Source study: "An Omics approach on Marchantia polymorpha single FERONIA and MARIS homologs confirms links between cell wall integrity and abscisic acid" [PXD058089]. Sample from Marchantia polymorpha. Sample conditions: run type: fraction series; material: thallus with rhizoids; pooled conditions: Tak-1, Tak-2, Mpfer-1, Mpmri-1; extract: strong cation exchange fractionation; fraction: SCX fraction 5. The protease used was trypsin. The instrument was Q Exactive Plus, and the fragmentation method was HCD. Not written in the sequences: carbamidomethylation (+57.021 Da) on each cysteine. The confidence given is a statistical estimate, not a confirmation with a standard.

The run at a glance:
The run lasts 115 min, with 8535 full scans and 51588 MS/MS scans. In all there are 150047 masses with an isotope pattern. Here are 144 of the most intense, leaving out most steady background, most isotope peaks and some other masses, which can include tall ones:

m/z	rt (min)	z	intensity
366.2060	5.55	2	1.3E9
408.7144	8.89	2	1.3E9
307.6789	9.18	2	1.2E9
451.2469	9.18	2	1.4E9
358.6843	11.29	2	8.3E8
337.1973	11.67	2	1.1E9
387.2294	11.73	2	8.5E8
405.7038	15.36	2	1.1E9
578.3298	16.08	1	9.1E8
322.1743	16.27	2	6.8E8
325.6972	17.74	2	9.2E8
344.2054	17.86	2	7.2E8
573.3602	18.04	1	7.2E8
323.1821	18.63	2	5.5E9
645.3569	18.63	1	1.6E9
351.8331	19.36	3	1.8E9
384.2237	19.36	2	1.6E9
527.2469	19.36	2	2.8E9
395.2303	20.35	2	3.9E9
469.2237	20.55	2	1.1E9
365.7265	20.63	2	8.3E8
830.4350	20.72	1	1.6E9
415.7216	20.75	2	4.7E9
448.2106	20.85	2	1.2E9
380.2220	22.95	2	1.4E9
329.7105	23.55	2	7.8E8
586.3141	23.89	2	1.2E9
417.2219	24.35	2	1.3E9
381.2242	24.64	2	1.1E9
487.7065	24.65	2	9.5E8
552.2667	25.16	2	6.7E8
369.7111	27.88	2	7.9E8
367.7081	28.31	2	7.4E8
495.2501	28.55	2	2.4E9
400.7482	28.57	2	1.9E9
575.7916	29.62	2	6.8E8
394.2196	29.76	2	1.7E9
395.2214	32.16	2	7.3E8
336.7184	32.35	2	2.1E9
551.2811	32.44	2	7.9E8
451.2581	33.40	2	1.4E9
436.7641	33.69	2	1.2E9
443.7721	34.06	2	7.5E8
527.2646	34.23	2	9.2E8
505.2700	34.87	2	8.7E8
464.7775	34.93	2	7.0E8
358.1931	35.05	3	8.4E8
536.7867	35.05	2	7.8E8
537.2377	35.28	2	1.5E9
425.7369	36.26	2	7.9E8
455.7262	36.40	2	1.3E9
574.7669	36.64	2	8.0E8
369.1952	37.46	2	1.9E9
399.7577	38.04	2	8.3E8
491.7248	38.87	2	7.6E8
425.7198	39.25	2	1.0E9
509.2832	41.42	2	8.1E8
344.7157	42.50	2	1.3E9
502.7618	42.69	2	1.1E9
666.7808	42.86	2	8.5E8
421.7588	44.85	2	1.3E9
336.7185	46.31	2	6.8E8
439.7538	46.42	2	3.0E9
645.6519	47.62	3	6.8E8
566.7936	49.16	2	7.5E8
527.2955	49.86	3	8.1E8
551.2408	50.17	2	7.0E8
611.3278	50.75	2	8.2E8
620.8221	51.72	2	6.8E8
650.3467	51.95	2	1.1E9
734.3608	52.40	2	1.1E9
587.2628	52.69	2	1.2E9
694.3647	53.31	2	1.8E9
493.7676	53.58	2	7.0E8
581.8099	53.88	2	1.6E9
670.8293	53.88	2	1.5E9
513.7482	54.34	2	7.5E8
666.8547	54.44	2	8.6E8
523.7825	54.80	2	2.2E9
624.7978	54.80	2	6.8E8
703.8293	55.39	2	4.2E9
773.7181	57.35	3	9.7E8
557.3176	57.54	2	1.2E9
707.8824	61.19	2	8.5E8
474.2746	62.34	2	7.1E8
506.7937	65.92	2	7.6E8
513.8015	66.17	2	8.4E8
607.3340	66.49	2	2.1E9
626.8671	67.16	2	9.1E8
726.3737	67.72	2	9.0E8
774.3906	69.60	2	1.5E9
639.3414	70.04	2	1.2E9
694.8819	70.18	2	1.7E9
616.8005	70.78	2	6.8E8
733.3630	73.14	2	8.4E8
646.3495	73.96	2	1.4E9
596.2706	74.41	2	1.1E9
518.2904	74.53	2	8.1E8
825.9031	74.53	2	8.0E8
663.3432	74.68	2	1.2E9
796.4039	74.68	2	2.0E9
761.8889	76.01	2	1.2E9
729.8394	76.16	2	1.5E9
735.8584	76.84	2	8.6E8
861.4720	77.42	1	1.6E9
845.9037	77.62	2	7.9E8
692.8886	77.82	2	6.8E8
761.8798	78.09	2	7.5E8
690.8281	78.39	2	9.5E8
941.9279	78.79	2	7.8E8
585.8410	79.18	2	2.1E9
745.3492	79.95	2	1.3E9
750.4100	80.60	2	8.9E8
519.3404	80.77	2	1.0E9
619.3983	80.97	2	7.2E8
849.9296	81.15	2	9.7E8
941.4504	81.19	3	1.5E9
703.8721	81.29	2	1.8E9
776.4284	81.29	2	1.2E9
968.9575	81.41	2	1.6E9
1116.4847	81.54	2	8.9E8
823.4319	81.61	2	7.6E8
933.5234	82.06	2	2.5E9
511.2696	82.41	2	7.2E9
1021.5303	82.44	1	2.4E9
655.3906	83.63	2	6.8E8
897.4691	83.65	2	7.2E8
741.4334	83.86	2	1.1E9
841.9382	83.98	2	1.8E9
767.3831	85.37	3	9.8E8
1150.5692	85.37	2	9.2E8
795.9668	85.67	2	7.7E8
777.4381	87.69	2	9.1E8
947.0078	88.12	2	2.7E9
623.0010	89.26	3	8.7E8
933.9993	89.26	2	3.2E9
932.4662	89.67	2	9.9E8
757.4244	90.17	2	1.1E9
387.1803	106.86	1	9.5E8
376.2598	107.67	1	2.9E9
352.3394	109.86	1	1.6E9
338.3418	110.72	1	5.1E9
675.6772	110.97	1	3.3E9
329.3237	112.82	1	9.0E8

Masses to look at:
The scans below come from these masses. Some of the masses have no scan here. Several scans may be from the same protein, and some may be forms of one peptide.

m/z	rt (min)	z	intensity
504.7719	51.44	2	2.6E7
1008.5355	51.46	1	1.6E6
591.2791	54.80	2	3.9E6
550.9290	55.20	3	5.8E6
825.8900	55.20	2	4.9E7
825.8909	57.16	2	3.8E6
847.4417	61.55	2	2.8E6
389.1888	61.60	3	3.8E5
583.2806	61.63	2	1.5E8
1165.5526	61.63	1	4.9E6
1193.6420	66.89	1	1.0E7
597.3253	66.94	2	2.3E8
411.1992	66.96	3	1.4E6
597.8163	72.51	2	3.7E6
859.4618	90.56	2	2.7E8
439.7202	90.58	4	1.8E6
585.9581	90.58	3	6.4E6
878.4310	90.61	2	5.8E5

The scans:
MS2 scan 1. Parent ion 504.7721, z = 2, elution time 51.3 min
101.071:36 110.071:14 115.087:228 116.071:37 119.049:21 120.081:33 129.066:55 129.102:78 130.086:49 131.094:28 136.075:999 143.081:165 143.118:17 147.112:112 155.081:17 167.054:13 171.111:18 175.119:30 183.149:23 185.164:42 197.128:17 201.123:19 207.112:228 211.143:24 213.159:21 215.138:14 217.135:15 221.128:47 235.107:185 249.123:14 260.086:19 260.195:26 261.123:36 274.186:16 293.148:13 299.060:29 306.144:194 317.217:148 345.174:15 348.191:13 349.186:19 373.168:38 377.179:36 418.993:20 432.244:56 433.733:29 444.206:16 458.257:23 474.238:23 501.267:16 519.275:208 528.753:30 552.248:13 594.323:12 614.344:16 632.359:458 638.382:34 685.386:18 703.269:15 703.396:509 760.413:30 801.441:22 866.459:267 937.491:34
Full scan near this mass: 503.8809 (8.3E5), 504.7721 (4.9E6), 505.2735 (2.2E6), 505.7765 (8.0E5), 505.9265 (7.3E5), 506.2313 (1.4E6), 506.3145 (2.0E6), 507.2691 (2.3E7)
Hits:
1. AAYALSN[Deamidated]GLK (confidence 99%)
Matched peaks: {"imm. Y": 136.075, "y7": 703.396, "y6": 632.359, "y8": 866.459, "a2": 115.087, "internal-AY-CO": 207.112, "y5": 519.275, "b3": 306.144, "internal-AY": 235.107, "b2": 143.081, "y3": 317.217, "y1": 147.112, "y1-H2O": 129.102, "y4": 432.244, "y1-NH3": 130.086, "internal-LSN[Deamidated]G": 373.168, "b4": 377.179, "y9": 937.491, "y8²⁺": 433.733, "y2": 260.195, "internal-SN[Deamidated]G": 260.086, "a4": 349.186, "internal-LS": 201.123, "internal-GL": 171.111, "y7-H2O": 685.386, "internal-GL-CO": 143.118, "y6-H2O": 614.344, "y5-H2O": 501.267, "internal-YAL": 348.191}

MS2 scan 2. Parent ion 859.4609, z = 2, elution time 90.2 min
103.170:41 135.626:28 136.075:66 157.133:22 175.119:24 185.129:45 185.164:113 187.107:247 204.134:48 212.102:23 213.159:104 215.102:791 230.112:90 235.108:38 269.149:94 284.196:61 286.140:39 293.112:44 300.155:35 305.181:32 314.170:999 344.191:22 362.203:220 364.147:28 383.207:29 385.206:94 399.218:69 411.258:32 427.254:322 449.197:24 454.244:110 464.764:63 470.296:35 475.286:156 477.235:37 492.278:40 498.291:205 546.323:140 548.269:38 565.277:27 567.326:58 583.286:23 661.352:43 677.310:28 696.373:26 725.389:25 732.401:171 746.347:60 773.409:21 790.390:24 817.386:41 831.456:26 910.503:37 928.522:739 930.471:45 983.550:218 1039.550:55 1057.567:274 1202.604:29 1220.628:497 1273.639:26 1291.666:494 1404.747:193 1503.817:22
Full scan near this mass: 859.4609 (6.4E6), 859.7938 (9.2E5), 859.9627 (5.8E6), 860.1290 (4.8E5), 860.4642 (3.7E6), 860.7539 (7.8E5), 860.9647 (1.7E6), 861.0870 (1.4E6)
Hits:
1. DVVIAYEPVWAIGTGK (confidence 99%)
Matched peaks: {"b3": 314.170, "b2": 215.102, "y9": 928.522, "y11": 1220.628, "y12": 1291.666, "b4": 427.254, "y10": 1057.567, "a2": 187.107, "y4": 362.203, "b5": 498.291, "y13": 1404.747, "y7": 732.401, "y5": 475.286, "y6": 546.323, "internal-VI-CO": 185.164, "internal-PVWA": 454.244, "internal-VI": 213.159, "imm. Y": 136.075, "y9²⁺": 464.764, "internal-VIA": 284.196, "internal-PVWAI": 567.326, "y10-H2O": 1039.550, "y2": 204.134, "internal-IA": 185.129, "internal-YE": 293.112, "b6": 661.352, "internal-AY": 235.108, "internal-IAYE": 477.235, "a5": 470.296, "y3": 305.181, "internal-PVW": 383.207, "internal-AYE": 364.147, "b7": 790.390, "internal-IA-CO": 157.133, "y14": 1503.817, "y4-H2O": 344.191}

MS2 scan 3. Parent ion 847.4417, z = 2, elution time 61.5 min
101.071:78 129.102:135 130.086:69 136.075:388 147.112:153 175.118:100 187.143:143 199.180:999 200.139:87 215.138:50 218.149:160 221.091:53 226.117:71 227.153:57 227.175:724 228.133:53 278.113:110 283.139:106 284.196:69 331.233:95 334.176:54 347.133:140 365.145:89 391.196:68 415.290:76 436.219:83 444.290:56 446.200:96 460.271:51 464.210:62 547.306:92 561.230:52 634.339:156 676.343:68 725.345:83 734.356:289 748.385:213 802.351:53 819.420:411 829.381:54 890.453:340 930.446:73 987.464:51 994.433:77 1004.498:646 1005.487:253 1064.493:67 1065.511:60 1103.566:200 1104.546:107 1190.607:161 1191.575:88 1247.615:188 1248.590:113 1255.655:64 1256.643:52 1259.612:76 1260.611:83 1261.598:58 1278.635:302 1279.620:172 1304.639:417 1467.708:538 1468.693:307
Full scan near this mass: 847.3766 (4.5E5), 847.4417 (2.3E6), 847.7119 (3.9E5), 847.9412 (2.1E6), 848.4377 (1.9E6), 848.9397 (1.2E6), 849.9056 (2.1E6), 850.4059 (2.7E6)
Hits:
1. IIYGGSVNAANSSELAK (confidence 99%)
Matched peaks: {"a2": 199.180, "b2": 227.175, "y10": 1004.498, "y15": 1467.708, "y14": 1304.639, "y8": 819.420, "imm. Y": 136.075, "y9": 890.453, "y15²⁺": 734.356, "y7": 748.385, "y11": 1103.566, "y13": 1247.615, "y12": 1190.607, "y2": 218.149, "y6": 634.339, "y1": 147.112, "y1-H2O": 129.102, "internal-YGG": 278.113, "y3": 331.233, "y5": 547.306, "internal-YGGS": 365.145, "y2-H2O": 200.139, "y15-H2O²⁺": 725.345, "y1-NH3": 130.086, "internal-IYGG": 391.196, "internal-IYG": 334.176, "internal-YG": 221.091, "y10-NH3": 987.464, "y4": 460.271}

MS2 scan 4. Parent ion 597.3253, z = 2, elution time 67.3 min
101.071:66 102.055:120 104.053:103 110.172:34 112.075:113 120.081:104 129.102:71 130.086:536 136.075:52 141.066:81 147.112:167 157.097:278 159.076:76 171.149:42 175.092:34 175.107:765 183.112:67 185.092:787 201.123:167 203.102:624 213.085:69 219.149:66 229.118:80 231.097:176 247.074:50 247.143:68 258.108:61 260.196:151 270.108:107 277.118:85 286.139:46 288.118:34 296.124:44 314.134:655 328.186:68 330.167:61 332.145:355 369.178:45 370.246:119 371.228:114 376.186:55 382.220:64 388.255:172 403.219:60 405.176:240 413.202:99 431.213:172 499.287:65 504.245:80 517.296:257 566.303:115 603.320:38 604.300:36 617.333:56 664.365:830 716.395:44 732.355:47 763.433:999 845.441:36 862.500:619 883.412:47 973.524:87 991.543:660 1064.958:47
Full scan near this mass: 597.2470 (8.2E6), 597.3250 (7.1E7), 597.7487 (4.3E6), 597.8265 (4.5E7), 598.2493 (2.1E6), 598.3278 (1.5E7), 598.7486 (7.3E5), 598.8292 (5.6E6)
Hits:
1. TTEVVFEQLK (confidence 99%)
Matched peaks: {"y6": 763.433, "y5": 664.365, "b2-H2O": 185.092, "a2": 175.107, "y8": 991.543, "b3-H2O": 314.134, "b2": 203.102, "y7": 862.500, "y1-NH3": 130.086, "b3": 332.145, "y4": 517.296, "internal-FEQ": 405.176, "internal-TE": 231.097, "y3": 388.255, "b4": 431.213, "internal-EV-CO": 201.123, "y1": 147.112, "y2": 260.196, "imm. E": 102.055, "y3-H2O": 370.246, "y3-NH3": 371.228, "imm. F": 120.081, "b4-H2O": 413.202, "y8-H2O": 973.524, "internal-FE": 277.118, "internal-VFEQ": 504.245, "internal-EV": 229.118, "y1-H2O": 129.102, "internal-TE-H2O": 213.085, "internal-VF": 247.143, "internal-EVV": 328.186, "imm. Q": 101.071, "internal-VF-CO": 219.149, "y4-H2O": 499.287, "y6²⁺": 382.220, "internal-EQ": 258.108, "internal-TEV": 330.167, "a4": 403.219, "internal-VFE": 376.186}

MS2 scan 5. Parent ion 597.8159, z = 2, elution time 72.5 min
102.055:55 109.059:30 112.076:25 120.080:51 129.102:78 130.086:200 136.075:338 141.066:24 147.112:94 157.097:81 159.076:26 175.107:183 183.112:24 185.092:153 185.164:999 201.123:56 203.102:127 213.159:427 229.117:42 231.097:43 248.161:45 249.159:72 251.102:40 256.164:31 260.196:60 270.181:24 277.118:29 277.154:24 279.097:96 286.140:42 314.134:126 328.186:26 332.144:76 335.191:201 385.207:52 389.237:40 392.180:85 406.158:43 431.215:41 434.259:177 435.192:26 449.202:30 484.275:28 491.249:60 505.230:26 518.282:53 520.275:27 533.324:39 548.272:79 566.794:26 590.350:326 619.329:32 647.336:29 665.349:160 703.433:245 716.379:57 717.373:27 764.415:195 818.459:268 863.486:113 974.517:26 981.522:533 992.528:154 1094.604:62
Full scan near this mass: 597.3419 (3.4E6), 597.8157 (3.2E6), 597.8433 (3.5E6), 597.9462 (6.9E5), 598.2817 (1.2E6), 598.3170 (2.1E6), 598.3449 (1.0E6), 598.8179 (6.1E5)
Against scan 4, the neutral mass is about 0.98 Da heavier. Shared peaks include scan 4's b2, b3, b4, y1 and y2. Shifted by that mass: that scan's y3 to 389.237, y4 to 518.282, y5 to 665.349, y6 to 764.415, y7 to 863.486.
Hits:
1. TTEVVFEQ[Deamidated]LK (confidence 99%)
Matched peaks: {"y1-NH3": 130.086, "y6": 764.415, "a2": 175.107, "y5": 665.349, "y8": 992.528, "b2-H2O": 185.092, "b2": 203.102, "b3-H2O": 314.134, "y7": 863.486, "y1": 147.112, "y1-H2O": 129.102, "b3": 332.144, "y2": 260.196, "imm. E": 102.055, "y4": 518.282, "imm. F": 120.080, "internal-FEQ[Deamidated]": 406.158, "b4": 431.215, "y3": 389.237, "y5-H2O": 647.336, "y8-H2O": 974.517, "internal-EVV": 328.186, "internal-VFEQ[Deamidated]": 505.230}

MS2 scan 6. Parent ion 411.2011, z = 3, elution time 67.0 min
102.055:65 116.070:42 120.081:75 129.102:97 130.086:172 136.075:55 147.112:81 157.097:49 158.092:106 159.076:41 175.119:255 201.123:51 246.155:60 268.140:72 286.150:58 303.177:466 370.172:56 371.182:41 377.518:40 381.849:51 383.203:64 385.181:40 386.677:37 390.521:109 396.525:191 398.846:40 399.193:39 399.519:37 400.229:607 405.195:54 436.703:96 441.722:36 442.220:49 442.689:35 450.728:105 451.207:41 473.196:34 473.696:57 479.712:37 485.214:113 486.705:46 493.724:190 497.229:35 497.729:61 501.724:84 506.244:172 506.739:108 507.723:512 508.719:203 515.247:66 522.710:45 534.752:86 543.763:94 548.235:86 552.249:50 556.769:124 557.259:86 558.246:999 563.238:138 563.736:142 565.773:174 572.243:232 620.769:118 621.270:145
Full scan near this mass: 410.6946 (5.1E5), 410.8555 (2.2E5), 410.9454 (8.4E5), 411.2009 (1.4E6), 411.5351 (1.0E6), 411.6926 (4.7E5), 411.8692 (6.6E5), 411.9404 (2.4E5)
Hits:
1. TTEVVFEQLK plus a calcium ion in place of two protons (+37.947 Da), site not determined (confidence 30%)
Matched peaks: {"y9²⁺": 565.773, "y1-NH3": 130.086, "y8-H2O²⁺": 506.244, "y9-H2O²⁺": 556.769, "y8-NH3²⁺": 506.739, "y7²⁺": 450.728, "y1-H2O": 129.102, "y9-NH3²⁺": 557.259, "y1": 147.112, "imm. F": 120.081, "y8²⁺": 515.247, "imm. E": 102.055, "parent-H2O³⁺": 405.195, "y7-NH3²⁺": 442.220, "y9³⁺": 377.518, "y7-H2O²⁺": 441.722}

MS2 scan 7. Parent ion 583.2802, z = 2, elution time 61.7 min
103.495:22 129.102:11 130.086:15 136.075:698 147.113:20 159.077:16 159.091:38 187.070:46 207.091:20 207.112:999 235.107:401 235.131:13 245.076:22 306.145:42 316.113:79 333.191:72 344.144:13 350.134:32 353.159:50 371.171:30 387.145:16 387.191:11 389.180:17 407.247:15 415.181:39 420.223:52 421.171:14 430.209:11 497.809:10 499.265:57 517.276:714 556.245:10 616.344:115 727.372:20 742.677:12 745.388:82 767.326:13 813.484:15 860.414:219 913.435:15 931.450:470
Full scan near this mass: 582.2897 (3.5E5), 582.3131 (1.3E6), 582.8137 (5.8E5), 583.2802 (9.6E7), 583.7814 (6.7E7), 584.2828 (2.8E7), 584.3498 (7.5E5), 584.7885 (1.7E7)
Hits:
1. AYADEVPSWK (confidence 99%)
Matched peaks: {"a2": 207.112, "y4": 517.276, "imm. Y": 136.075, "y8": 931.450, "b2": 235.107, "y7": 860.414, "y5": 616.344, "y6": 745.388, "internal-ADE": 316.113, "y2": 333.191, "y4-H2O": 499.265, "y3": 420.223, "internal-PSW-H2O": 353.159, "internal-AD": 187.070, "b3": 306.145, "internal-ADEV": 415.181, "imm. W": 159.091, "internal-YAD": 350.134, "internal-PSW": 371.171, "internal-DE": 245.076, "y6-H2O": 727.372, "y1": 147.113, "internal-AD-CO": 159.077, "y8-H2O": 913.435, "y1-NH3": 130.086, "b4": 421.171, "internal-DEV": 344.144, "y1-H2O": 129.102}

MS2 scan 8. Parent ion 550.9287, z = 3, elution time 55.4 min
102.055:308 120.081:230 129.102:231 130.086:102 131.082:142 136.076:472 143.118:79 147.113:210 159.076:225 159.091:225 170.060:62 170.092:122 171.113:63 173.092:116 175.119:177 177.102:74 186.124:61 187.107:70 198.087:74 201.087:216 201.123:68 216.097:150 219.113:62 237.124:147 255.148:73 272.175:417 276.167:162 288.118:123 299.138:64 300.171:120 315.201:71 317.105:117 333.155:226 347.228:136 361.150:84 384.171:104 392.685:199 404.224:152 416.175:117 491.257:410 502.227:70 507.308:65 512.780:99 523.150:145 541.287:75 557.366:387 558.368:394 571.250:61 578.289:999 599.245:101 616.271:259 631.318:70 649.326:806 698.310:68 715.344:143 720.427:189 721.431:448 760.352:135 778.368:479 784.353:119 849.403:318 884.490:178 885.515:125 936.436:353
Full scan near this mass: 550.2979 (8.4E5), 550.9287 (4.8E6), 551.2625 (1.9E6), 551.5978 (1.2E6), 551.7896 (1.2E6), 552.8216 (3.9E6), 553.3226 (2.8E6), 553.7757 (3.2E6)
Hits:
1. WISDNVSAEASSQTR (confidence 99%)
Matched peaks: {"y5": 578.289, "y6": 649.326, "y7": 778.368, "a2": 272.175, "y4": 491.257, "y9": 936.436, "y8": 849.403, "imm. E": 102.055, "b5": 616.271, "internal-SA": 159.076, "imm. W": 159.091, "internal-AE": 201.087, "y1": 175.119, "y2": 276.167, "y3": 404.224, "internal-SQ": 216.097, "y4-H2O²⁺": 237.124, "b6": 715.344, "internal-SA-CO": 131.082, "y7-H2O": 760.352, "internal-SAE": 288.118, "b2": 300.171, "internal-SDNV": 416.175, "internal-AE-CO": 173.092, "b5-NH3": 599.245, "internal-SQ-H2O": 198.087, "internal-VS": 187.107, "y6-H2O": 631.318, "b4": 502.227, "b6-NH3": 698.310, "internal-IS": 201.123}

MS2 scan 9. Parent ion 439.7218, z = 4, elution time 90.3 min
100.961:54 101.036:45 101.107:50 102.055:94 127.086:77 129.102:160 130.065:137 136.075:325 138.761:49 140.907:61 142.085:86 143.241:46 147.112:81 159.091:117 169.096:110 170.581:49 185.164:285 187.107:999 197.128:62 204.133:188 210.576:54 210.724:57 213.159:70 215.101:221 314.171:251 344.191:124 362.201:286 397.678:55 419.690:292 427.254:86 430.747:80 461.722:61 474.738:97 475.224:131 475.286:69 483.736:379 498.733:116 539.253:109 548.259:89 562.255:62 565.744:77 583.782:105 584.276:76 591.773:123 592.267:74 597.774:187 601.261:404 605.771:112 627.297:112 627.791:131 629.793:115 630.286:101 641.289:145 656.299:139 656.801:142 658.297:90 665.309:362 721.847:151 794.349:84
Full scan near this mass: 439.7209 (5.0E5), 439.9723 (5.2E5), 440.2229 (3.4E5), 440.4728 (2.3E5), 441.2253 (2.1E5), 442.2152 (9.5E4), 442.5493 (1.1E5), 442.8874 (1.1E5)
Hits: no peptide assigned

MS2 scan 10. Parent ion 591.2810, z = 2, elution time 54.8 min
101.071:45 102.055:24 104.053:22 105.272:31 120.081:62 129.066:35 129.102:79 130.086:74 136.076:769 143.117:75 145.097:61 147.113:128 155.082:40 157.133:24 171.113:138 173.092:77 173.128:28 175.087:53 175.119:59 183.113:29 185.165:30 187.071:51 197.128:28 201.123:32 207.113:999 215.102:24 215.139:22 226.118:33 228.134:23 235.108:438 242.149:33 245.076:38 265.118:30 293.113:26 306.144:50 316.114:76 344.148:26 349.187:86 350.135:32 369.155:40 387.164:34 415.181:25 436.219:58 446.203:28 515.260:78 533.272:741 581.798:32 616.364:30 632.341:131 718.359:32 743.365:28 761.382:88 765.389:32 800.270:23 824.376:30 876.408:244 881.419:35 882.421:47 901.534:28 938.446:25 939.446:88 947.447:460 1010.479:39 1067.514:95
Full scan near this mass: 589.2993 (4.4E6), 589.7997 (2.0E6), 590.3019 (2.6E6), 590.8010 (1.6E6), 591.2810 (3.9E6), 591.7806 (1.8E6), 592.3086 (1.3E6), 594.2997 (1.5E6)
Relative to scan 7, the neutral mass is about 16.00 Da heavier. Recurring here: scan 7's b2, b3 and y1. Shifted by that mass: scan 7's y2 to 349.187, y3 to 436.219, y4 to 533.272, y5 to 632.341, y6 to 761.382.
Hits:
1. AYADEVPSW[Oxidation]K (confidence 90%)
Matched peaks: {"a2": 207.113, "imm. Y": 136.076, "y4": 533.272, "y8": 947.447, "b2": 235.108, "y7": 876.408, "y5": 632.341, "y1": 147.113, "y6": 761.382, "y2": 349.187, "y1-H2O": 129.102, "y4-H2O": 515.260, "internal-ADE": 316.114, "y1-NH3": 130.086, "y3": 436.219, "internal-AD": 187.071, "b3": 306.144, "internal-PSW[Oxidation]-H2O": 369.155, "internal-DE": 245.076, "internal-PSW[Oxidation]": 387.164, "internal-YAD": 350.135, "internal-VP": 197.128, "y6-H2O": 743.365, "internal-DEV": 344.148, "internal-ADEV": 415.181, "imm. E": 102.055}

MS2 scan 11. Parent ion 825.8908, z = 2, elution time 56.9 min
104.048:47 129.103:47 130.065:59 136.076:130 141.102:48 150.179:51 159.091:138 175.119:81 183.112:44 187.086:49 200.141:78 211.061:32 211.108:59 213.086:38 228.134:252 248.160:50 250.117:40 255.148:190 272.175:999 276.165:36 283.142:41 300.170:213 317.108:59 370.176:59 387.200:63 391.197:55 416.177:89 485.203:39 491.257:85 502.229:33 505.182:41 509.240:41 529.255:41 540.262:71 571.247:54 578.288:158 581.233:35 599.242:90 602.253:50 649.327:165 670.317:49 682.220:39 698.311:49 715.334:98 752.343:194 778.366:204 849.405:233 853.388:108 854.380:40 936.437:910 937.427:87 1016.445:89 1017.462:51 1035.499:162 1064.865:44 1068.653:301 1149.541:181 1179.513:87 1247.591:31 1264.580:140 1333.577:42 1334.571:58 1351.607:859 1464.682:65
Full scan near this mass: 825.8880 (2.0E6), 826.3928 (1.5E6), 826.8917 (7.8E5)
Same neutral mass as scan 8, in a different charge state. The peaks in common include that scan's y1, y2, y4, y5, y6, y7, y8 and y9.
Hits:
1. WISDNVSAEASSQTR (confidence 99%)
Matched peaks: {"a2": 272.175, "y9": 936.437, "y13": 1351.607, "y8": 849.405, "b2": 300.170, "y7": 778.366, "y11": 1149.541, "y6": 649.327, "y10": 1035.499, "y5": 578.288, "y12": 1264.580, "imm. W": 159.091, "b6": 715.334, "b5-NH3": 599.242, "internal-SDNV": 416.177, "y4": 491.257, "y1": 175.119, "y14": 1464.682, "b3": 387.200, "internal-SDN": 317.108, "y13-NH3": 1334.571, "b6-NH3": 698.311, "y2": 276.165, "b4": 502.229}

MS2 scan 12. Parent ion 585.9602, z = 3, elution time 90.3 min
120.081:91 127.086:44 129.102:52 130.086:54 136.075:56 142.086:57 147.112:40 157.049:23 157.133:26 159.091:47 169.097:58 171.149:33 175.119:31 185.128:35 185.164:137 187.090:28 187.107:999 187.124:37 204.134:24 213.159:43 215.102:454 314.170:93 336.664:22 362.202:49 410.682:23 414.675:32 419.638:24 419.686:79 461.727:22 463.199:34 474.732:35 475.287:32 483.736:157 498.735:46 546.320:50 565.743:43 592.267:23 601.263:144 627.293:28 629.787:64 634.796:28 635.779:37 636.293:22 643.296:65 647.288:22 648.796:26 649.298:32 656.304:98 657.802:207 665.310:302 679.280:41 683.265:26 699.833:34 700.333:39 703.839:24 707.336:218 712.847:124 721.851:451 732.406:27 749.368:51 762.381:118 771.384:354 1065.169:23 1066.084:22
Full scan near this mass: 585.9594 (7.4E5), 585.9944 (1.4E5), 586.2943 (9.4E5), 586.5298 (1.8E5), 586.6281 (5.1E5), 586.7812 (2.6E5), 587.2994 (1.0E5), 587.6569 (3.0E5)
Relative to scan 2, the neutral mass is about 37.95 Da heavier. Shared peaks include scan 2's b2, b3, y2, y4, y5, y6 and y7.
Hits:
1. DVVIAYEPVWAIGTGK with a calcium ion in place of two protons (+37.947 Da); the site is not settled (confidence 90%)
Matched peaks: {"a2": 187.107, "b2": 215.102, "y13²⁺": 721.851, "y14²⁺": 771.384, "y12²⁺": 665.310, "internal-VI-CO": 185.164, "y13-H2O²⁺": 712.847, "y14-H2O²⁺": 762.381, "y12-H2O²⁺": 656.304, "b3": 314.170, "y11²⁺": 629.787, "imm. Y": 136.075, "y1-NH3": 130.086, "y1-H2O": 129.102, "y6": 546.320, "y4": 362.202, "imm. W": 159.091, "internal-VI": 213.159, "y1": 147.112, "internal-IA": 185.128, "y5": 475.287, "y7": 732.406, "internal-IA-CO": 157.133, "y2": 204.134}

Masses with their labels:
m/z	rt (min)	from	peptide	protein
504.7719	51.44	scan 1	AAYALSN[Deamidated]GLK	Triosephosphate isomerase (A0A176WM57)
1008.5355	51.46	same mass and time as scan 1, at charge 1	AAYALSN[Deamidated]GLK	Triosephosphate isomerase (A0A176WM57)
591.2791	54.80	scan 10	AYADEVPSW[Oxidation]K	Triosephosphate isomerase (A0A176WM57)
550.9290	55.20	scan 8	WISDNVSAEASSQTR	Triosephosphate isomerase (A0A176WM57)
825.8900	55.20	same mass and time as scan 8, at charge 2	WISDNVSAEASSQTR	Triosephosphate isomerase (A0A176WM57)
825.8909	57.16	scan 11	WISDNVSAEASSQTR	Triosephosphate isomerase (A0A176WM57)
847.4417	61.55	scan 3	IIYGGSVNAANSSELAK	Triosephosphate isomerase (A0A176WM57)
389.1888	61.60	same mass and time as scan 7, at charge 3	AYADEVPSWK	Triosephosphate isomerase (A0A176WM57)
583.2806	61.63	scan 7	AYADEVPSWK	Triosephosphate isomerase (A0A176WM57)
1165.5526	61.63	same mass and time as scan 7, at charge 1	AYADEVPSWK	Triosephosphate isomerase (A0A176WM57)
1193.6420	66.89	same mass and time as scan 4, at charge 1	TTEVVFEQLK	Triosephosphate isomerase (A0A176WM57)
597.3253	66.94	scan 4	TTEVVFEQLK	Triosephosphate isomerase (A0A176WM57)
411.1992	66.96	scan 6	TTEVVFEQLK with a calcium ion in place of two protons (+37.947 Da) (unlocalised) (only a guess)	Triosephosphate isomerase (A0A176WM57), if the peptide is right
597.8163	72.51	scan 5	TTEVVFEQ[Deamidated]LK	Triosephosphate isomerase (A0A176WM57)
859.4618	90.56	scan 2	DVVIAYEPVWAIGTGK	Triosephosphate isomerase (A0A176WM57)
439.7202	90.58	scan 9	unknown	-
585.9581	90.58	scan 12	DVVIAYEPVWAIGTGK, carrying a calcium ion in place of two protons (+37.947 Da) at an undetermined site	Triosephosphate isomerase (A0A176WM57)
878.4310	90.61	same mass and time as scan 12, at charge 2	DVVIAYEPVWAIGTGK and a calcium ion in place of two protons (+37.947 Da), position not fixed by the fragments	Triosephosphate isomerase (A0A176WM57)

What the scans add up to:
- Scans 1, 2, 3, 4, 5, 7, 8, 10, 11 and 12: 6 peptides of Triosephosphate isomerase (AXG93_1467s1070, A0A176WM57). These scans cover residues 211-220, 237-272 and 289-320 of its 353 residues. Scan 6 may belong here too.